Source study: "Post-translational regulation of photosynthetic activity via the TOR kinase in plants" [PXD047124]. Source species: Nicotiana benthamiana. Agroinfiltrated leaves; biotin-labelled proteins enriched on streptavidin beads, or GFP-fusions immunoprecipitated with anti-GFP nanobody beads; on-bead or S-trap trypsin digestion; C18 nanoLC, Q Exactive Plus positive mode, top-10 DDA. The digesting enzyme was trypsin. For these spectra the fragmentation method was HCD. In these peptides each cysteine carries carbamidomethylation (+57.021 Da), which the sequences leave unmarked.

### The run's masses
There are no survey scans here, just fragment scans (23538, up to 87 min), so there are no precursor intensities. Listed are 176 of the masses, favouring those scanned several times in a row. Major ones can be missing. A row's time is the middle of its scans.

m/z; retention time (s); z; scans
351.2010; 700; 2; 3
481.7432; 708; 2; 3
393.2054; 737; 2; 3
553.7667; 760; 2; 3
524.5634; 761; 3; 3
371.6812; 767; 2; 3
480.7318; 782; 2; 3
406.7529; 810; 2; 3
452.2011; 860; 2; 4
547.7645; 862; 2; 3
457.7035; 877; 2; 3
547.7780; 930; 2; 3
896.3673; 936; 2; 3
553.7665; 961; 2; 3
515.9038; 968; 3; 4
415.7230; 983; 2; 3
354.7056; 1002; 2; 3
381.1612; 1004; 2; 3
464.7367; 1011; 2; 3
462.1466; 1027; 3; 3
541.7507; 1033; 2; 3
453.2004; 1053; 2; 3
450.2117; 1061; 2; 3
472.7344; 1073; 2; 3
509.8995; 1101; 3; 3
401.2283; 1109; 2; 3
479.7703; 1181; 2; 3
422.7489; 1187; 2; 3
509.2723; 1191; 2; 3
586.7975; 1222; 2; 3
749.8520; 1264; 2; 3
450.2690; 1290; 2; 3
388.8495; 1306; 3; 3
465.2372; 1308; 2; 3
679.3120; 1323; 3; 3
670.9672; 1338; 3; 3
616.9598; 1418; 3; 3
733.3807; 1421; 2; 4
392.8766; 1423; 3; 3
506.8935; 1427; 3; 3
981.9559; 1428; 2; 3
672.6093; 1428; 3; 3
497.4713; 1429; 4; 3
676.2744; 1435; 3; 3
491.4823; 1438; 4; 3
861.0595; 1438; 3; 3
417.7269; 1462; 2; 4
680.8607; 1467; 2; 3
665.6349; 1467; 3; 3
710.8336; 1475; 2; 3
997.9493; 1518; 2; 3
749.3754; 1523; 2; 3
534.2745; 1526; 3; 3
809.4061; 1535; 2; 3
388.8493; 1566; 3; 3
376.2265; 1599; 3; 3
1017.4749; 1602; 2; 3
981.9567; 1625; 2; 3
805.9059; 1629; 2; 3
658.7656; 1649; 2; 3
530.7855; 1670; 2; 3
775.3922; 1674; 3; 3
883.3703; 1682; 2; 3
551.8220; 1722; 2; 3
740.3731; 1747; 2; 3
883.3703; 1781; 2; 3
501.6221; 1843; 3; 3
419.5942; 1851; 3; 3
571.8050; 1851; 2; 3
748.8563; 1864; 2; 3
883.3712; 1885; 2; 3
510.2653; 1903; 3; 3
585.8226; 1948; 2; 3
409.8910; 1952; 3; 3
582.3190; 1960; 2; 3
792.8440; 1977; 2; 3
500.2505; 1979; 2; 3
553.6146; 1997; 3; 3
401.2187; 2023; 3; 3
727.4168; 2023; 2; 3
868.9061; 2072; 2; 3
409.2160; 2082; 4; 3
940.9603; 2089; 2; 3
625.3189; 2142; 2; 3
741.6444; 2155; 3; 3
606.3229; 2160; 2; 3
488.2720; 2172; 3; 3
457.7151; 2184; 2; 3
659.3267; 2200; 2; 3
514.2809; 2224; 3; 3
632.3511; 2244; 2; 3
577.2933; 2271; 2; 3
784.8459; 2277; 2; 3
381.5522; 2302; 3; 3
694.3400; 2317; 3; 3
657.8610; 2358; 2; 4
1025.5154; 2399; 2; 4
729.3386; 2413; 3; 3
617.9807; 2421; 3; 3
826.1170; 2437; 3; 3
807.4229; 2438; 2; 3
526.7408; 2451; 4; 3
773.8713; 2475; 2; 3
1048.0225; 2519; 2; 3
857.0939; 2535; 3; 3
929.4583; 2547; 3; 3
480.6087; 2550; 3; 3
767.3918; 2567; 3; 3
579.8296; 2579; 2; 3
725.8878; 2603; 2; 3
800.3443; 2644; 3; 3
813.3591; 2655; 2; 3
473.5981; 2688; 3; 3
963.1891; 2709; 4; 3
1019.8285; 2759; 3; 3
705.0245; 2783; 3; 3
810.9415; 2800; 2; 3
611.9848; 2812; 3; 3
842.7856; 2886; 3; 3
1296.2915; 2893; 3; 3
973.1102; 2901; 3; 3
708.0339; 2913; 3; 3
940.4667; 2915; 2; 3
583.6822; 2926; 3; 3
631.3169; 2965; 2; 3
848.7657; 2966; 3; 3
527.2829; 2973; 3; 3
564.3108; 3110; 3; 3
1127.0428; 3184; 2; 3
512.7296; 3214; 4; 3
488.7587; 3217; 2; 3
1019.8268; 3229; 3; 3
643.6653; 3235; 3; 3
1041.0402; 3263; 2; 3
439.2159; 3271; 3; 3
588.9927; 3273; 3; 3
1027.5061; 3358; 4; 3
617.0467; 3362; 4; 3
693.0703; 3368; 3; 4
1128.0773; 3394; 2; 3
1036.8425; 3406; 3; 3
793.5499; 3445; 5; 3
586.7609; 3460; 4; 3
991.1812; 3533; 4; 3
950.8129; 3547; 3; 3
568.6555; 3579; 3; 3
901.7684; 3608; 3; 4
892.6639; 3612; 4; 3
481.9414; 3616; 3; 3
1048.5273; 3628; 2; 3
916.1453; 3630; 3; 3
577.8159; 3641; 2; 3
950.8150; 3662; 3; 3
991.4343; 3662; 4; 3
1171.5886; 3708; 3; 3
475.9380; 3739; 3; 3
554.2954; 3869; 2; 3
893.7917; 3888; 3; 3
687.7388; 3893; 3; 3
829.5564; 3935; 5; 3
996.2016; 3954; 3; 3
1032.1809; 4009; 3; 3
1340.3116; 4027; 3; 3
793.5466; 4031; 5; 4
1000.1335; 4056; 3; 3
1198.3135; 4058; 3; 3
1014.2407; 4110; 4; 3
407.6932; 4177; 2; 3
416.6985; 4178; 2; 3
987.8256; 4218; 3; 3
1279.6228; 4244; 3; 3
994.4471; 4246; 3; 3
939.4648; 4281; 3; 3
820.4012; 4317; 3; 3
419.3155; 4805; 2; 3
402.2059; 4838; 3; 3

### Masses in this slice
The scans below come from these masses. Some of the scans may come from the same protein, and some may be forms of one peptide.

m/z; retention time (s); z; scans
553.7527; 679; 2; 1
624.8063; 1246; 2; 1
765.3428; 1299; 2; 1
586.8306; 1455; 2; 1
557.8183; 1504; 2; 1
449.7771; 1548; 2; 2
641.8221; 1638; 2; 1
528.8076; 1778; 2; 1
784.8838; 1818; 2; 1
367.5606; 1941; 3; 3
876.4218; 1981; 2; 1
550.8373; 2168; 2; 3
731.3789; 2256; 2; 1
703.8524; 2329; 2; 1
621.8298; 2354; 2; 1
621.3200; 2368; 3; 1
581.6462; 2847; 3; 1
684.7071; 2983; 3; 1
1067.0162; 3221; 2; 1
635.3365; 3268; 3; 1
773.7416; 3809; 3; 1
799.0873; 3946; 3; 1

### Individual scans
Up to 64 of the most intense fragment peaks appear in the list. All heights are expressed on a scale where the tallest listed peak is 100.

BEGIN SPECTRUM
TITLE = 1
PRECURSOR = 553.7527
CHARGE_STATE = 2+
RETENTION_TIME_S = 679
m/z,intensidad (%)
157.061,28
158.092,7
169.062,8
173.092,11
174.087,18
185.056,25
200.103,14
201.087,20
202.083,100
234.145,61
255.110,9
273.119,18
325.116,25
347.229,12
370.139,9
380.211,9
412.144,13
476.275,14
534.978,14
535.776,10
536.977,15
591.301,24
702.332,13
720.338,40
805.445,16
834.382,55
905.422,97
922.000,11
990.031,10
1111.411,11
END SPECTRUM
Hits:
- SNANEDEISK (0.99)
Source protein: Glycosyltransferase (UGT71AT4, A0A977TID5, Nicotiana benthamiana)
Fragment assignments: 202.083 b2; 905.422 y8; 234.145 y2; 834.382 y7; 720.338 y6; 185.056 b2-NH3; 591.301 y5; 174.087 a2; 273.119 b3; 476.275 y4; 702.332 y6-H2O; 347.229 y3; 255.110 b3-H2O; 370.139 b4-NH3

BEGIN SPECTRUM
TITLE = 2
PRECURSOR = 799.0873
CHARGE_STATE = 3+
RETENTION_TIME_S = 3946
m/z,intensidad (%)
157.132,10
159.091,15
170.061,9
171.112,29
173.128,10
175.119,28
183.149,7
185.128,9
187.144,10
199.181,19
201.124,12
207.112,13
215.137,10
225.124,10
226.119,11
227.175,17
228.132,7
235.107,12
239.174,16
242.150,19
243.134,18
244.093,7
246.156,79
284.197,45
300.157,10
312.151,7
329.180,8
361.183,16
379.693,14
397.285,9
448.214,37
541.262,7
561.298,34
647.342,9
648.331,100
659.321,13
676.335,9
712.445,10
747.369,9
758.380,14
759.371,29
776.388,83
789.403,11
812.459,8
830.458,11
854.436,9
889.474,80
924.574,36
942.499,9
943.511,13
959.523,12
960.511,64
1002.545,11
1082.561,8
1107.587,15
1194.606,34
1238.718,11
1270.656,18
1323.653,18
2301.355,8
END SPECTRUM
Hits:
- GIIINTFAELESFALQSLSDAR (0.99)
Source protein: Glycosyltransferase (UGT71AT4, A0A977TID5, Nicotiana benthamiana)
Fragment assignments: 648.331 y6; 776.388 y7; 889.474 y8; 246.156 y2; 960.511 y9; 284.197 b3; 448.214 y4; 561.298 y5; 1194.606 y11; 171.112 b2; 175.119 y1; 199.181 int(II-CO); 242.150 int(LQ); 243.134 int(EL); 1270.656 b12-H2O; 1323.653 y12; 227.175 int(II); 361.183 y3; 1107.587 y10; 758.380 y7-H2O; 379.693 y7-H2O^2; 207.112 int(SF-CO); 959.523 b9; 201.124 int(SL); 235.107 int(SF); 225.124 int(EL-H2O); 157.132 int(AL-CO); 173.128 int(SL-CO); 215.137 int(EL-CO); 942.499 b9-NH3; 185.128 int(AL); 397.285 b4; 812.459 b8-H2O; 329.180 int(INT); 228.132 int(IN)

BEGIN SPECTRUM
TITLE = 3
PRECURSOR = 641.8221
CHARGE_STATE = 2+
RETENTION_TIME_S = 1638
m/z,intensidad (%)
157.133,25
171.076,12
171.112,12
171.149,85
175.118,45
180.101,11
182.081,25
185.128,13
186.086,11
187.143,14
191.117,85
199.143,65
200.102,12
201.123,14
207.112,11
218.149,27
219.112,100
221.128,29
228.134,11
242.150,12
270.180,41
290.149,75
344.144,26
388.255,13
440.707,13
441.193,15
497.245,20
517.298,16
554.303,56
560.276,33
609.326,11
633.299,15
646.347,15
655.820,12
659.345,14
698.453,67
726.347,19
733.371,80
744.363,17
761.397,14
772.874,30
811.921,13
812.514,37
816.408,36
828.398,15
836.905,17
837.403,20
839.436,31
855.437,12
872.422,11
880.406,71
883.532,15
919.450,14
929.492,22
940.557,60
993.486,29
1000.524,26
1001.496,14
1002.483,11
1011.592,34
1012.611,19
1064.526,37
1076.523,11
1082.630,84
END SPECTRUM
Hits:
- AFALM[+15.9949]SEEGIAK (0.99)
Source protein: Alanine--tRNA ligase (LOC107804690, A0A1S4B5E8, Nicotiana tabacum)
Fragment assignments: 219.112 b2; 191.117 a2; 733.371 y7; 290.149 b3; 880.406 y8; 1064.526 y10; 816.408 y8-CH4SO; 993.486 y9; 218.149 y2; 1000.524 y10-CH4SO; 929.492 y9-CH4SO; 497.245 y9^2; 517.298 y5; 633.299 prec-NH3^2; 201.123 y2-NH3; 1001.496 b10-CH4SO; 440.707 y8^2; 388.255 y4; 242.150 int(GIA)
Likely co-fragmented peptide: VVAAGANPVLITR, 2+, precursor 640.89. Ions: 175.118 y1; 199.143 b2; 270.180 b3; 698.453 y6; 883.532 y8; 940.557 y9; 1011.592 y10; 1082.630 y11

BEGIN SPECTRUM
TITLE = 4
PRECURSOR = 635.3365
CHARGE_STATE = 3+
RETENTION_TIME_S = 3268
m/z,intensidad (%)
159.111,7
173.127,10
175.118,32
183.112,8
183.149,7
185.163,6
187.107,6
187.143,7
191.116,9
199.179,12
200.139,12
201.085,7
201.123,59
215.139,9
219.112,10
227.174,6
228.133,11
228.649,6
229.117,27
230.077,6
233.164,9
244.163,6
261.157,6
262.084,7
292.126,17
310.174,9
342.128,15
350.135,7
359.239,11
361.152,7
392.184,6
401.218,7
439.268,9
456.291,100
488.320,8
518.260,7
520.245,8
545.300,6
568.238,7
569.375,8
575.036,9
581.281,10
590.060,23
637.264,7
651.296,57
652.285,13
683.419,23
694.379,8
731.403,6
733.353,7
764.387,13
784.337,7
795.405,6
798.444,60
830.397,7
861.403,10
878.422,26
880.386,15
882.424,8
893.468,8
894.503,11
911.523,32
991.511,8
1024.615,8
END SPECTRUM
Hits:
- DLYQVNM[+15.9949]ILDNLPALR (0.99)
Source protein: Transmembrane 9 superfamily member (LOC104238146, A0A1U7XF86, Nicotiana sylvestris)
Fragment assignments: 456.291 y4; 798.444 y7; 201.123 a2; 911.523 y8; 175.118 y1; 229.117 b2; 683.419 y6; 292.126 int(YQ); 880.386 b7; 199.179 int(IL-CO); 200.139 int(QV-CO); 894.503 y8-NH3; 228.133 int(QV); 359.239 y3; 439.268 y4-NH3; 1024.615 y9; 569.375 y5; 520.245 b4; 733.353 b6; 262.084 int(NM[+15.9949]); 361.152 int(VNM[+15.9949]); 392.184 b3; 228.649 y4^2; 230.077 int(DN); 227.174 int(IL)

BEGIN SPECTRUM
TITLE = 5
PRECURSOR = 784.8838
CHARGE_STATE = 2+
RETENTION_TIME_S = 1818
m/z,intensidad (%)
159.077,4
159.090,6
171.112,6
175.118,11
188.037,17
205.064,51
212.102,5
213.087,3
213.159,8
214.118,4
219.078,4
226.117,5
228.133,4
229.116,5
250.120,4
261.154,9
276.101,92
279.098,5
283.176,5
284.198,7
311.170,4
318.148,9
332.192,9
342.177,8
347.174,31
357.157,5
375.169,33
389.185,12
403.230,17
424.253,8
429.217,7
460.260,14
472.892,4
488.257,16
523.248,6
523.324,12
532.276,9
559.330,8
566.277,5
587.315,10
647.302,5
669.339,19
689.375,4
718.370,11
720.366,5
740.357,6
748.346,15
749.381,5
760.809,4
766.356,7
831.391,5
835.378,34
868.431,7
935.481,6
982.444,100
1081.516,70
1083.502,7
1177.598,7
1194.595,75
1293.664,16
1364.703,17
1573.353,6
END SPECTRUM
Hits:
- GM[+15.9949]AVLVFSTDEAANK (0.99)
Source protein: Alanine--tRNA ligase (LOC107804690, A0A1S4B5E8, Nicotiana tabacum)
Fragment assignments: 982.444 y9; 276.101 b3; 1194.595 y11; 1081.516 y10; 205.064 b2; 835.378 y8; 375.169 b4; 347.174 a4; 1364.703 y13; 403.230 y4; 488.257 b5; 1293.664 y12; 748.346 y7; 460.260 a5; 523.324 b6-CH4SO; 587.315 b6; 261.154 y2; 318.148 int(M[+15.9949]AV); 332.192 y3; 532.276 y5; 559.330 a6; 424.253 b5-CH4SO; 213.159 int(VL); 284.198 int(AVL); 171.112 int(AV); 212.102 b3-CH4SO; 357.157 b4-H2O; 647.302 y6; 219.078 int(M[+15.9949]A); 311.170 b4-CH4SO

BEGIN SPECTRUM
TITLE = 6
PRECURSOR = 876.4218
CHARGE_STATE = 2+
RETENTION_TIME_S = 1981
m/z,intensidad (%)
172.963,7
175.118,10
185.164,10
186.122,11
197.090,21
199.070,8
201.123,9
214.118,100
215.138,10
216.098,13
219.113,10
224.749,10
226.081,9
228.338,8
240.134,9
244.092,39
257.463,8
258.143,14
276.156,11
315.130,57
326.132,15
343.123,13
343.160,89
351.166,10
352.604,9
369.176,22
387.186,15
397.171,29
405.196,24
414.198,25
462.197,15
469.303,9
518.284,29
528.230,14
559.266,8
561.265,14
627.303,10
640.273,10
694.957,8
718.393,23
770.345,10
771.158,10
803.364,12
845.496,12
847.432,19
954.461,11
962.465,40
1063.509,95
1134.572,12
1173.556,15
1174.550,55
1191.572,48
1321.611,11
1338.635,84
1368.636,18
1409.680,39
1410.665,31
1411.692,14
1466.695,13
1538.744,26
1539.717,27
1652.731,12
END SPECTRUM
Hits:
- VNEAFQTDESLLEEK (0.99)
Source protein: Alanine--tRNA ligase (LOC107804690, A0A1S4B5E8, Nicotiana tabacum)
Fragment assignments: 214.118 b2; 1063.509 y9; 343.160 b3; 1338.635 y11; 315.130 int(NEA); 1174.550 y10-NH3; 1191.572 y10; 962.465 y8; 244.092 int(NE); 1409.680 y12; 518.284 y4; 397.171 b4-NH3; 414.198 b4; 405.196 y3; 718.393 y6; 197.090 b2-NH3; 847.432 y7; 326.132 b3-NH3; 387.186 y3-H2O; 1173.556 y10-H2O; 462.197 int(NEAF); 561.265 b5; 258.143 y2-H2O; 216.098 int(NE-CO); 1321.611 y11-NH3; 186.122 a2; 276.156 y2; 219.113 int(AF); 201.123 int(SL); 226.081 int(NE-H2O)

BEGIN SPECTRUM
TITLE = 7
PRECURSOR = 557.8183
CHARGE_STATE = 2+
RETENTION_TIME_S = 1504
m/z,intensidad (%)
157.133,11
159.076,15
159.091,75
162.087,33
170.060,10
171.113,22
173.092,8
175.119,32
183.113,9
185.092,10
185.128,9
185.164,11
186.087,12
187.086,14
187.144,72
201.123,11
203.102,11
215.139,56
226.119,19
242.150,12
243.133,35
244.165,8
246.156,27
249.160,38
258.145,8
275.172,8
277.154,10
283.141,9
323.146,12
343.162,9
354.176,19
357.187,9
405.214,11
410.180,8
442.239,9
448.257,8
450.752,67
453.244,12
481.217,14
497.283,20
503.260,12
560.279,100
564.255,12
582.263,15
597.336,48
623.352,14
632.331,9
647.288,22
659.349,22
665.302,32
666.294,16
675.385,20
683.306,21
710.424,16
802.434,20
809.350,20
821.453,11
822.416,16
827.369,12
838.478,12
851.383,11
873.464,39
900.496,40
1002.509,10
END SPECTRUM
Hits:
- TLPQQVVAMK (0.90)
Source protein: Receptor-like protein 4 (LOC107831680, A0A1S4DNF7, Nicotiana tabacum)
Fragment assignments: 187.144 a2; 450.752 y8^2; 215.139 b2; 900.496 y8; 675.385 y6; 354.176 int(PQQ); 623.352 int(PQQVVA); 453.244 int(PQQV); 442.239 y8-NH3^2; 448.257 y4

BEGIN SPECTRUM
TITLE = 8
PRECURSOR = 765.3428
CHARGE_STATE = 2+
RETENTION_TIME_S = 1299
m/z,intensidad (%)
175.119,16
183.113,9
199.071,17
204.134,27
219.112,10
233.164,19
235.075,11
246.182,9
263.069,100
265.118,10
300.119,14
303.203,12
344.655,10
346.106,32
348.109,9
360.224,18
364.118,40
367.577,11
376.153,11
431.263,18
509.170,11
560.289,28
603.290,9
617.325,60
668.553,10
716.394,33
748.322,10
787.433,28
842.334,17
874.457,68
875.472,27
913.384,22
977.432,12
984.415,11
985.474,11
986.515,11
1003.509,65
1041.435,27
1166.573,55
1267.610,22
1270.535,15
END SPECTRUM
Hits:
- M[+15.9949]DTYESAVGEANVK (0.99)
Source protein: Signal recognition particle subunit SRP68 (LOC104227583, A0A1U7WLK5, Nicotiana sylvestris)
Fragment assignments: 263.069 b2; 874.457 y9; 1003.509 y10; 617.325 y6; 1166.573 y11; 364.118 b3; 716.394 y7; 346.106 b3-H2O; 787.433 y8; 1267.610 y12; 360.224 y3; 431.263 y4; 199.071 b2-CH4SO; 300.119 b3-CH4SO; 509.170 b4-H2O; 235.075 a2; 265.118 int(TY); 246.182 y2

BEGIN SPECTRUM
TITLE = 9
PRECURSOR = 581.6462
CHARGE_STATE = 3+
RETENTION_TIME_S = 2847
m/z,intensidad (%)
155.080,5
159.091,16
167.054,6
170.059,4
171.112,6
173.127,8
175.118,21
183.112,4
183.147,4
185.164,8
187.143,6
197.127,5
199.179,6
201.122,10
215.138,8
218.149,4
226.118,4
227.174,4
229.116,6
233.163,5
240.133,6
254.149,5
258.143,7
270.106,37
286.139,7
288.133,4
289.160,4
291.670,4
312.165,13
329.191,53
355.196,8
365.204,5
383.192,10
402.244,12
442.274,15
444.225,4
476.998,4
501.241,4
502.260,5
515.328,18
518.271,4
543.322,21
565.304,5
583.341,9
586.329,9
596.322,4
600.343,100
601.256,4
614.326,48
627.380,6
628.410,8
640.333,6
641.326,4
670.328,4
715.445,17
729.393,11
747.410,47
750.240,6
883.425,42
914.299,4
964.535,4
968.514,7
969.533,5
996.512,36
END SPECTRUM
Hits:
- KEWGIPGDLFGTLPGR (0.99)
Source protein: Peroxiredoxin Q, chloroplastic (LOC107805800, A0A1S4B900, Nicotiana tabacum)
Fragment assignments: 600.343 y6; 329.191 y3; 614.326 b5; 747.410 y7; 883.425 b8; 270.106 int(PGD); 996.512 b9; 175.118 y1; 543.322 y5; 159.091 imm. W; 442.274 y4; 312.165 y3-NH3; 729.393 y7-H2O; 201.122 int(DL-CO); 383.192 int(IPGD); 586.329 a5; 215.138 int(TL); 968.514 a9; 258.143 b2; 286.139 int(GDL); 229.116 int(DL); 187.143 int(TL-CO); 240.133 b2-H2O; 171.112 int(GI); 365.204 y7-H2O^2; 155.080 int(PG); 197.127 int(TL-H2O); 565.304 y11^2; 501.241 b4; 444.225 b3; 291.670 y6-H2O^2
Likely co-fragmented peptide: M[+15.9949]PCTEDYLSLILNR, 3+, precursor 580.95. Ions: 289.160 y2; 402.244 y3; 515.328 y4; 628.410 y5; 715.445 y6; 750.240 b6

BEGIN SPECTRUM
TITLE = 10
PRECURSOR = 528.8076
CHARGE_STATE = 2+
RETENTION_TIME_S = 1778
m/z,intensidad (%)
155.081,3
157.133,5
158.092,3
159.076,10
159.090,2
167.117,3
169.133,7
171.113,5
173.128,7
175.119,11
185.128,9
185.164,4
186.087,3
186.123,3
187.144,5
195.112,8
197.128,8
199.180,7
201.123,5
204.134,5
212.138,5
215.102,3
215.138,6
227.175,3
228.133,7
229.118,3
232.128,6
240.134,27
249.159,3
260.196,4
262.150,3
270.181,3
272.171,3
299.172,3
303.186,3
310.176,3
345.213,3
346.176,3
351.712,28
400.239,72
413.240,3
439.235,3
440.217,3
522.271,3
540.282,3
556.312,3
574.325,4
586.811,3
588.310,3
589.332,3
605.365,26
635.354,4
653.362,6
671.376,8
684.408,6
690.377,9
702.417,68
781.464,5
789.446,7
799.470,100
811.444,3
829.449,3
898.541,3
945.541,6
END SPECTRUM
Hits:
- GTVPPPFTLK (0.99)
Source protein: Peroxiredoxin Q, chloroplastic (LOC107805800, A0A1S4B900, Nicotiana tabacum)
Fragment assignments: 799.470 y7; 400.239 y7^2; 702.417 y6; 351.712 y6^2; 240.134 b3-H2O; 605.365 y5; 159.076 b2; 195.112 int(PP); 197.128 int(VP); 173.128 int(TV-CO); 169.133 int(VP-CO); 684.408 y6-H2O; 653.362 int(PPPFTL); 215.138 int(TL); 201.123 int(TV); 187.144 int(TL-CO); 781.464 y7-H2O; 260.196 y2; 439.235 int(PPPF); 556.312 int(PPFTL); 346.176 int(PFT); 303.186 y5^2; 540.282 int(PPPFT); 167.117 int(PP-CO); 898.541 y8

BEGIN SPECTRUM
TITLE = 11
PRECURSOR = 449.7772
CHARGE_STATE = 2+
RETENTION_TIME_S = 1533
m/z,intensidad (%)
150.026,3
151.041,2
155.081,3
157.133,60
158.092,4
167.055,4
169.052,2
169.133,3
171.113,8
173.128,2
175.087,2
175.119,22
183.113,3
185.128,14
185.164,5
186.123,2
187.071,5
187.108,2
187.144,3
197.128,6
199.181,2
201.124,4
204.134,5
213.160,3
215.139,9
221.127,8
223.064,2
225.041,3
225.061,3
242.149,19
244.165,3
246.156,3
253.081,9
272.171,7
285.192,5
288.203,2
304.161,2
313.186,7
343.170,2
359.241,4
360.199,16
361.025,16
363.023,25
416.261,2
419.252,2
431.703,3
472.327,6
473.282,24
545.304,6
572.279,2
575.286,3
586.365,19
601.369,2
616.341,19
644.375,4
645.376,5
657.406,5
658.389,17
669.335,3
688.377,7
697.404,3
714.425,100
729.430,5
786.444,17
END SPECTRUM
Hits:
- AIGAILGQR (0.99)
Source protein: Signal recognition particle subunit SRP68 (LOC104227583, A0A1U7WLK5, Nicotiana sylvestris)
Fragment assignments: 714.425 y7; 157.133 a2; 473.282 y4; 175.119 y1; 586.365 y5; 242.149 b3; 360.199 y3; 185.128 b2; 171.113 int(IG); 313.186 b4; 657.406 y6; 285.192 a4; 158.092 y1-NH3; 697.404 y7-NH3; 343.170 y3-NH3

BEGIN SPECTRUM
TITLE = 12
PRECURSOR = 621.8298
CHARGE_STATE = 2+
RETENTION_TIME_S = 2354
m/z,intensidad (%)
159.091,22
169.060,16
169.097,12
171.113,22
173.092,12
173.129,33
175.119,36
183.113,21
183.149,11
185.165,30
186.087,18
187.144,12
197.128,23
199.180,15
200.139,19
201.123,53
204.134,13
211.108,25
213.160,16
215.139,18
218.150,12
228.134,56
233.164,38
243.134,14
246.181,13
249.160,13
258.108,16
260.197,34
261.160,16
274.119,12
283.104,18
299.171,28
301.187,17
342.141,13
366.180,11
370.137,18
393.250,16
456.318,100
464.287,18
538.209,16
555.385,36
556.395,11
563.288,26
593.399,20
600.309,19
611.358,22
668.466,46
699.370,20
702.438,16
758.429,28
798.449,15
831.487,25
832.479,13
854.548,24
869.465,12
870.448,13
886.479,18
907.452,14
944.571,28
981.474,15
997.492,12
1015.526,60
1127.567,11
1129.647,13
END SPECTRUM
Hits:
- VQEQFFAFVK (0.99)
Source protein: Probable manganese-transporting ATPase PDR2 (LOC104215489, A0A1U7V615, Nicotiana sylvestris)
Fragment assignments: 1015.526 y8; 228.134 b2; 758.429 y6; 563.288 y9-H2O^2; 211.108 b2-NH3; 611.358 y5; 200.139 a2; 886.479 y7; 464.287 y4; 393.250 y3; 246.181 y2; 997.492 b8; 869.465 y7-NH3; 366.180 int(FFA)
Likely co-fragmented peptide: LGQLESLEILK, 2+, precursor 621.87. Ions: 171.113 b2; 260.197 y2; 299.171 b3; 702.438 y6; 831.487 y7; 944.571 y8; 1129.647 y10

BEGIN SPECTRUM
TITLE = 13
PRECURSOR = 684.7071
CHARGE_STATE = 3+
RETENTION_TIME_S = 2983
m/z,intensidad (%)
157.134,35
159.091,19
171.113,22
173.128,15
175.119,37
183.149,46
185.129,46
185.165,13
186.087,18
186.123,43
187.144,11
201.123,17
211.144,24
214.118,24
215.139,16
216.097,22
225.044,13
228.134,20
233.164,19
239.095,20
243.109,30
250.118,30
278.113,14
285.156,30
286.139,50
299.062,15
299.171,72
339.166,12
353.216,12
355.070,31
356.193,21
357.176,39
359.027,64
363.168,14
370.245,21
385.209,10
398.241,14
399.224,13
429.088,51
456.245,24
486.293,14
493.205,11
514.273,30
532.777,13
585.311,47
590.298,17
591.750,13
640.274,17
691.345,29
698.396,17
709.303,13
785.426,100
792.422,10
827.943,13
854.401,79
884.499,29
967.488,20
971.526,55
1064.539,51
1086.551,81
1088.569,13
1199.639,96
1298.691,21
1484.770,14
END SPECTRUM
Hits:
- LANVAVDAVLDSVSIATTHR (0.99)
Source protein: UPF0051 protein ABCI8, chloroplastic-like (LOC104236728, A0A1U7XRC4, Nicotiana sylvestris)
Fragment assignments: 785.426 y7; 1199.639 y11; 1086.551 y10; 299.171 b3; 971.526 y9; 286.139 int(AVD); 585.311 y5; 185.129 b2; 357.176 int(AVDA); 175.119 y1; 157.134 a2; 514.273 y4; 285.156 int(ANV); 884.499 y8; 370.245 a4; 356.193 int(ANVA); 698.396 y6; 1484.770 y14; 398.241 b4; 827.943 y16^2; 399.224 int(DAVL); 385.209 int(VAVD); 792.422 y15^2

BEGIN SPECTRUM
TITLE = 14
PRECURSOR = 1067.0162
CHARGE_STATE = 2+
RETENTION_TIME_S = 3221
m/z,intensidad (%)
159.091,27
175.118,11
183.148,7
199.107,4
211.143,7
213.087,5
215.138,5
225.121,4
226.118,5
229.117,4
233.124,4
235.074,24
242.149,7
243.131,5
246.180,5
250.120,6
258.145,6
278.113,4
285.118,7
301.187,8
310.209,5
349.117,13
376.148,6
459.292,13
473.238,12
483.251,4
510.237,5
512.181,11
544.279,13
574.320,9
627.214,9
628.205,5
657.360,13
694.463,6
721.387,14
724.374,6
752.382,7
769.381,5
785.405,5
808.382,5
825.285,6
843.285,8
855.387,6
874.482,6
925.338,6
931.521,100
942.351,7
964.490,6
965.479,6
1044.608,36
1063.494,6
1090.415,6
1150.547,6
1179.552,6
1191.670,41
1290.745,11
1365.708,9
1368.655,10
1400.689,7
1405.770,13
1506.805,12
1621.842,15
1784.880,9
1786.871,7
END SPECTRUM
Hits:
- M[+15.9949]SNYDTDVFLPIFDAIQK (0.99)
Source protein: Alanine--tRNA ligase (LOC107804690, A0A1S4B5E8, Nicotiana tabacum)
Fragment assignments: 931.521 y8; 1191.670 y10; 1044.608 y9; 235.074 b2; 1621.842 y14; 721.387 y6; 1405.770 y12; 349.117 b3; 657.360 int(PIFDAI); 544.279 int(PIFDA); 459.292 y4; 1506.805 y13; 473.238 int(PIFD); 512.181 b4; 1290.745 y11; 574.320 y5; 627.214 b5; 843.285 b7; 183.148 int(LP-CO); 211.143 int(LP); 942.351 b8; 242.149 int(IQ); 285.118 b3-CH4SO; 258.145 y2-NH3; 250.120 int(NY-CO); 278.113 int(NY)

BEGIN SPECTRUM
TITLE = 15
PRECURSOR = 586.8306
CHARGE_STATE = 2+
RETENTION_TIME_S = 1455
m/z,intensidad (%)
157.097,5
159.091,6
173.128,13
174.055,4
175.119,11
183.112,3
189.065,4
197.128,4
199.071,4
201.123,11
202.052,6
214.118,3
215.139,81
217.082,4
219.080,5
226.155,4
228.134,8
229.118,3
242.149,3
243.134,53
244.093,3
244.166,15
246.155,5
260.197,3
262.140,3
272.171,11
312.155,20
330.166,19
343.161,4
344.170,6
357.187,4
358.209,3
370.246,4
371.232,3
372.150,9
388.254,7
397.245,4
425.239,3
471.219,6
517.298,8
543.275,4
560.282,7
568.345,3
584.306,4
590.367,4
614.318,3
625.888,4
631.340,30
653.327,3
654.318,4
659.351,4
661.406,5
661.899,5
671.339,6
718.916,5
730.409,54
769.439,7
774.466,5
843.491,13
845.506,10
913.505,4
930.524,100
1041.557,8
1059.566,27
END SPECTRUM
Hits:
- IESIVNEQIK (0.99)
Source protein: Alanine--tRNA ligase (LOC107804690, A0A1S4B5E8, Nicotiana tabacum)
Fragment assignments: 930.524 y8; 215.139 a2; 730.409 y6; 243.134 b2; 631.340 y5; 1059.566 y9; 312.155 b3-H2O; 330.166 b3; 173.128 int(SI-CO); 843.491 y7; 201.123 int(SI); 372.150 int(NEQ); 517.298 y4; 1041.557 y9-H2O; 388.254 y3; 471.219 int(VNEQ); 913.505 y8-NH3; 343.161 int(VNE); 217.082 int(ES); 370.246 y3-H2O; 199.071 int(ES-H2O); 183.112 int(SI-H2O); 242.149 int(QI); 614.318 y5-NH3; 425.239 b4-H2O; 371.232 y3-NH3; 214.118 int(VN); 260.197 y2; 244.093 int(NE)

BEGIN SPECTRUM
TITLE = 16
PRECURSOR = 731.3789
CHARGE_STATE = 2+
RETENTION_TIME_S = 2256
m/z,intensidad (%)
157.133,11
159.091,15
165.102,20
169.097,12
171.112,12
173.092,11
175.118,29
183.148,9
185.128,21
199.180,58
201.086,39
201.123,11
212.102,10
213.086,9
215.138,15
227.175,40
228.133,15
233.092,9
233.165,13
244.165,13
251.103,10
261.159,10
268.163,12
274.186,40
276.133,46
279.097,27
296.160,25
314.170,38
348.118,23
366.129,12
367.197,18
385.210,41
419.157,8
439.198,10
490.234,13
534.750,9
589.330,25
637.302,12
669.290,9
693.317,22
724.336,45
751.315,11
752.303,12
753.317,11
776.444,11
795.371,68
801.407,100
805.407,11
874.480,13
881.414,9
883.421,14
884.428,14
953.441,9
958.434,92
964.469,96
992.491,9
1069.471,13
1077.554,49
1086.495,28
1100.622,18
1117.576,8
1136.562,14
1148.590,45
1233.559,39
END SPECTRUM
Hits:
- EAIAIYPDLSDVR (0.90)
Source protein: Haloacid dehalogenase-like hydrolase domain-containing protein At4g39970 (LOC104237045, A0A1U7XEW9, Nicotiana sylvestris)
Fragment assignments: 801.407 y7; 964.469 y8; 1077.554 y9; 1148.590 y10; 385.210 b4; 274.186 y2; 201.086 b2; 314.170 b3; 175.118 y1; 296.160 b3-H2O; 589.330 y5; 367.197 b4-H2O; 173.092 a2
Likely co-fragmented peptide: LIFQYASFNNSR, 2+, precursor 730.37. Ions: 227.175 b2; 490.234 y4; 637.302 y5; 724.336 y6; 795.371 y7; 958.434 y8; 1086.495 y9; 1233.559 y10

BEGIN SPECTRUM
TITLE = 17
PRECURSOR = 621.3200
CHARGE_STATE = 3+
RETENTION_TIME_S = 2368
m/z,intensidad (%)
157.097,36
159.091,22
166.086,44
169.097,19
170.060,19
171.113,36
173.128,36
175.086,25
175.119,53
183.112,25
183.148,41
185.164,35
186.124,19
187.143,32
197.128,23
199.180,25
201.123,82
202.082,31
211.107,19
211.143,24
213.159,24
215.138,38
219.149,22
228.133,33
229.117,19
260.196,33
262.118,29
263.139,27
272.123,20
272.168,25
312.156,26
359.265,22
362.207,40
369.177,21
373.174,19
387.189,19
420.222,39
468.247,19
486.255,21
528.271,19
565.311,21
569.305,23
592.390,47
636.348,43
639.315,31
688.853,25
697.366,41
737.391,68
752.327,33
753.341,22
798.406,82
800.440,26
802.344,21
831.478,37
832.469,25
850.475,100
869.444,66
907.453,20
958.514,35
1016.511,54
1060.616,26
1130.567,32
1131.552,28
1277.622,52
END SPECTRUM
Hits:
- VGDTLVFNFATGAHDVAK (0.99)
Source protein: Blue copper protein-like (LOC104241361, A0A1U7XUI8, Nicotiana sylvestris)
Fragment assignments: 798.406 y8; 201.123 y2-NH3; 869.444 y9; 1016.511 y10; 1277.622 y12; 697.366 y7; 157.097 b2; 1130.567 y11; 639.315 y12^2; 312.156 y6-NH3^2; 688.853 y13^2; 569.305 y5; 486.255 b5; 272.123 b3; 468.247 b5-H2O; 373.174 b4; 387.189 int(GDTL)

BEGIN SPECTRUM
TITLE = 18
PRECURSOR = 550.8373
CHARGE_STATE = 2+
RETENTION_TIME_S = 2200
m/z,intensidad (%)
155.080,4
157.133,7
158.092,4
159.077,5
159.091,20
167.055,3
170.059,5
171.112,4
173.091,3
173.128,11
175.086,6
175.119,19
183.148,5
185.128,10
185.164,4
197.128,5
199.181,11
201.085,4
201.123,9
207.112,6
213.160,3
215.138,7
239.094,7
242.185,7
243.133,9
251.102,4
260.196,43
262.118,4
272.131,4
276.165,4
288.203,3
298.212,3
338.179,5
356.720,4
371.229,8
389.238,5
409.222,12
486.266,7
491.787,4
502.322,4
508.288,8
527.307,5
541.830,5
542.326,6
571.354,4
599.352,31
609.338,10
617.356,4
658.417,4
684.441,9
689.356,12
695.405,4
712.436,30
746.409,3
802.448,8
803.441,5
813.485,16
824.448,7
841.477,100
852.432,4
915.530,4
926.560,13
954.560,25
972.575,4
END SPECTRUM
Hits:
- LSRELLELK (0.75)
Fragment assignments: 841.477 b7; 260.196 y2; 599.352 b5; 712.436 b6; 954.560 b8; 813.485 a7; 926.560 a8; 173.128 a2; 684.441 a6; 201.123 b2; 243.133 int(EL); 371.229 y3-H2O; 486.266 b4; 215.138 int(EL-CO); 824.448 b7-NH3; 242.185 y2-H2O; 542.326 prec-NH3^2; 389.238 y3; 541.830 prec-H2O^2; 571.354 a5; 502.322 y4; 356.720 b6^2; 695.405 b6-NH3

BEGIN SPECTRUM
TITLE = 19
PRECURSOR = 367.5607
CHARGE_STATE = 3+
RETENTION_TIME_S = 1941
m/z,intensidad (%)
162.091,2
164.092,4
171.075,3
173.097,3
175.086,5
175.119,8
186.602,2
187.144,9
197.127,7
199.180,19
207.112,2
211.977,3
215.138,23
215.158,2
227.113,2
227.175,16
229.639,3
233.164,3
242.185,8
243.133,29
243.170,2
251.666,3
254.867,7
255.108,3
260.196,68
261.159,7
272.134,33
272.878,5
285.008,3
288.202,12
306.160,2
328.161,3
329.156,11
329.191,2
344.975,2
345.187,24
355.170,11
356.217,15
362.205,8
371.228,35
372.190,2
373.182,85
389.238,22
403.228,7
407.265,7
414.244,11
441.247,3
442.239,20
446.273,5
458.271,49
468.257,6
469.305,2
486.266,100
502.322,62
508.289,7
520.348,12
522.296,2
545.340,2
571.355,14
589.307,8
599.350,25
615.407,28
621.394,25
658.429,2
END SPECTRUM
Hits:
- LSRELELLK (0.95)
Source protein: Uncharacterized protein LOC104221659 (LOC104221659, A0A1U7VXF7, Nicotiana sylvestris)
Fragment assignments: 486.266 b4; 373.182 int(SRE); 260.196 y2; 502.322 y4; 458.271 a4; 615.407 y5; 599.350 b5; 356.217 int(LEL); 571.355 a5; 355.170 int(SRE-H2O); 187.144 y3^2; 242.185 y2-H2O; 468.257 b4-H2O; 251.666 y4^2; 243.170 y2-NH3

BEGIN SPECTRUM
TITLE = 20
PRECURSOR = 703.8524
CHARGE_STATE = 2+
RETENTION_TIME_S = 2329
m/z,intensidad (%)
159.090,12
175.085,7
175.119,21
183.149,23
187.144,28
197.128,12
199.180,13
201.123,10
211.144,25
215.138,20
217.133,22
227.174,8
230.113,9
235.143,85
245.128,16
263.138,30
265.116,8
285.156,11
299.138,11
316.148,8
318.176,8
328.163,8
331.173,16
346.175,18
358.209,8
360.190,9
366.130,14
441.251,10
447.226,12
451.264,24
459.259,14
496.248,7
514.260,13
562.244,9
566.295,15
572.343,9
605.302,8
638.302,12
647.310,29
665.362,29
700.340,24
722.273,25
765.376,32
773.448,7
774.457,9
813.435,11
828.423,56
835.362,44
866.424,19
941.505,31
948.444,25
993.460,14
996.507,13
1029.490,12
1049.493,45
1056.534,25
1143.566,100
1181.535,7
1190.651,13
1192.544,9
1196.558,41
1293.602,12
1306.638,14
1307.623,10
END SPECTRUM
Hits:
- LPFTLLCDEGNK (0.99)
Source protein: Peroxiredoxin Q, chloroplastic (LOC107805800, A0A1S4B900, Nicotiana tabacum)
Fragment assignments: 1049.493 y9; 835.362 y7; 1196.558 y10; 647.310 y11^2; 948.444 y8; 211.144 b2; 722.273 y6; 183.149 a2; 346.175 int(PFT); 459.259 b4; 638.302 y11-H2O^2; 1293.602 y11; 441.251 b4-H2O; 562.244 y5; 572.343 b5; 328.163 int(PFT-H2O); 318.176 y3; 358.209 b3

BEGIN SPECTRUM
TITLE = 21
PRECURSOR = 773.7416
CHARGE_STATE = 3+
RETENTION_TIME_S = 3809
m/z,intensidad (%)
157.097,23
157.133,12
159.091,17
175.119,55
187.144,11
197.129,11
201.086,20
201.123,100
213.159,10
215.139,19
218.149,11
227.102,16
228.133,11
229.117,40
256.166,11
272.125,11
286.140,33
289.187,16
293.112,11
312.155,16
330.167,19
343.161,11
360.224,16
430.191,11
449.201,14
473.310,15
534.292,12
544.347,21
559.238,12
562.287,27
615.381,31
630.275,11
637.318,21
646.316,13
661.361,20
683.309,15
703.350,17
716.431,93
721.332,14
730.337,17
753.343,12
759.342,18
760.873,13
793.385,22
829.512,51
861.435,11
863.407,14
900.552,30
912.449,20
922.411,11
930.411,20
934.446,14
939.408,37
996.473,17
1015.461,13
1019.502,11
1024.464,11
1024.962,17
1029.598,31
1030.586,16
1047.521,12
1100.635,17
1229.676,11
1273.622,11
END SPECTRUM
Hits:
- GVEYLVEASAAEAEAITAALAAAK (0.99)
Source protein: protein-serine/threonine phosphatase (LOC104236673, A0A1U7XPU7, Nicotiana sylvestris)
Fragment assignments: 201.123 y2-NH3; 716.431 y8; 829.512 y9; 229.117 int(VE); 286.140 b3; 615.381 y7; 1029.598 y11; 900.552 y10; 562.287 b5; 157.097 b2; 544.347 y6; 201.086 int(EA); 661.361 b6; 215.139 int(IT); 1100.635 y12; 289.187 y3; 360.224 y4; 473.310 y5; 449.201 b4; 534.292 a5; 293.112 int(EY); 343.161 int(AAEA); 187.144 int(IT-CO); 861.435 b8; 197.129 int(IT-H2O); 256.166 int(AAL); 272.125 int(AAE); 1019.502 b10; 1229.676 y13; 218.149 y2; 213.159 int(LV)

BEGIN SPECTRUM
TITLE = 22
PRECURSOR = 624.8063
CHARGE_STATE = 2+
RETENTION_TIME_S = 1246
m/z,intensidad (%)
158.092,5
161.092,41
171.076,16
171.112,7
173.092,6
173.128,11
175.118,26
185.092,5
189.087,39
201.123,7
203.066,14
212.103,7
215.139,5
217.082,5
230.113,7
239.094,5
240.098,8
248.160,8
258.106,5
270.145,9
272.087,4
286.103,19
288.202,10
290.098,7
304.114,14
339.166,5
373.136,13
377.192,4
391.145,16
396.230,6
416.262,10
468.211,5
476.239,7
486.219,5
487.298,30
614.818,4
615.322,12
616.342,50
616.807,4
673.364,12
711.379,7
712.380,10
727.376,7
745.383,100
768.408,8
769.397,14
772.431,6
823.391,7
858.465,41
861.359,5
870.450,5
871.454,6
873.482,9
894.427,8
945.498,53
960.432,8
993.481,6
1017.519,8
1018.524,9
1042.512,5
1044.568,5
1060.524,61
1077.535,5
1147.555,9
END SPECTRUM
Hits:
- TSDSLEEAQLR (0.99)
Source protein: Polyol transporter 5-like (LOC104246456, A0A1U7YBR7, Nicotiana sylvestris)
Fragment assignments: 745.383 y6; 1060.524 y9; 945.498 y8; 616.342 y5; 161.092 a2; 858.465 y7; 189.087 b2; 487.298 y4; 175.118 y1; 286.103 b3-H2O; 171.076 b2-H2O; 391.145 b4; 203.066 int(SD); 304.114 b3; 373.136 b4-H2O; 173.128 int(SL-CO); 288.202 y2; 416.262 y3; 1147.555 y10; 727.376 y6-H2O; 201.123 int(SL); 290.098 int(SDS); 1042.512 y9-H2O; 158.092 y1-NH3; 486.219 b5-H2O; 272.087 int(SDS-H2O)

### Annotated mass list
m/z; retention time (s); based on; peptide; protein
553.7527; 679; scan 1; SNANEDEISK; UGT71AT4
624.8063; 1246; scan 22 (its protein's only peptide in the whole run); TSDSLEEAQLR; Polyol transporter 5-like (A0A1U7YBR7) (rests on one peptide)
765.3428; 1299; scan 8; M[+15.9949]DTYESAVGEANVK; Signal recognition particle subunit SRP68 (A0A1U7WLK5)
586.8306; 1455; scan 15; IESIVNEQIK; Alanine--tRNA ligase (A0A1S4B5E8)
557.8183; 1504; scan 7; TLPQQVVAMK; Receptor-like protein 4 (A0A1S4DNF7)
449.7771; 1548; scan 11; AIGAILGQR; Signal recognition particle subunit SRP68 (A0A1U7WLK5)
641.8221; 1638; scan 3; AFALM[+15.9949]SEEGIAK; Alanine--tRNA ligase (A0A1S4B5E8)
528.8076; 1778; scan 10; GTVPPPFTLK; Peroxiredoxin Q, chloroplastic (A0A1S4B900)
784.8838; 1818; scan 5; GM[+15.9949]AVLVFSTDEAANK; Alanine--tRNA ligase (A0A1S4B5E8)
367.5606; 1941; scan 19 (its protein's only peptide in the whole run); LSRELELLK; Uncharacterized protein LOC104221659 (A0A1U7VXF7) (rests on one peptide)
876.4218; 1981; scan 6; VNEAFQTDESLLEEK; Alanine--tRNA ligase (A0A1S4B5E8)
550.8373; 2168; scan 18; LSRELLELK (uncertain); -
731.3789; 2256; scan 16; EAIAIYPDLSDVR; Haloacid dehalogenase-like hydrolase domain-containing protein At4g39970 (A0A1U7XEW9)
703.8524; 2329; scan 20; LPFTLLCDEGNK; Peroxiredoxin Q, chloroplastic (A0A1S4B900)
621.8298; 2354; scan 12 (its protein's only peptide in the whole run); VQEQFFAFVK; Probable manganese-transporting ATPase PDR2 (A0A1U7V615) (rests on one peptide)
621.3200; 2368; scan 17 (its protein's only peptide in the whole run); VGDTLVFNFATGAHDVAK; Blue copper protein-like (A0A1U7XUI8) (rests on one peptide)
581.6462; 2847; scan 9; KEWGIPGDLFGTLPGR; Peroxiredoxin Q, chloroplastic (A0A1S4B900)
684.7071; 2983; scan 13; LANVAVDAVLDSVSIATTHR; UPF0051 protein ABCI8, chloroplastic-like (A0A1U7XRC4)
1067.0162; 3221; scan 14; M[+15.9949]SNYDTDVFLPIFDAIQK; Alanine--tRNA ligase (A0A1S4B5E8)
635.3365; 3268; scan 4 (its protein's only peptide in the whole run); DLYQVNM[+15.9949]ILDNLPALR; Transmembrane 9 superfamily member (A0A1U7XF86) (rests on one peptide)
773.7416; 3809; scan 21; GVEYLVEASAAEAEAITAALAAAK; protein-serine/threonine phosphatase (A0A1U7XPU7)
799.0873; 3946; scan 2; GIIINTFAELESFALQSLSDAR; UGT71AT4

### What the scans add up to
- Scans 1 and 2: 2 peptides of Glycosyltransferase (UGT71AT4, A0A977TID5, Nicotiana benthamiana). These scans cover residues 156-165 and 215-236 of its 447 residues.
- Scans 3, 5, 6, 14 and 15: 5 peptides of Alanine--tRNA ligase (LOC107804690, A0A1S4B5E8, Nicotiana tabacum). These scans cover residues 332-349, 718-727, 802-813, 840-854 and 945-959 of its 1027 residues.
- Scans 8 and 11: 2 peptides of Signal recognition particle subunit SRP68 (LOC104227583, A0A1U7WLK5, Nicotiana sylvestris). These scans cover residues 350-358 and 539-552 of its 603 residues.
- Scans 9, 10 and 20: 3 peptides of Peroxiredoxin Q, chloroplastic (LOC107805800, A0A1S4B900, Nicotiana tabacum). These scans cover residues 72-81, 152-163 and 166-181 of its 216 residues.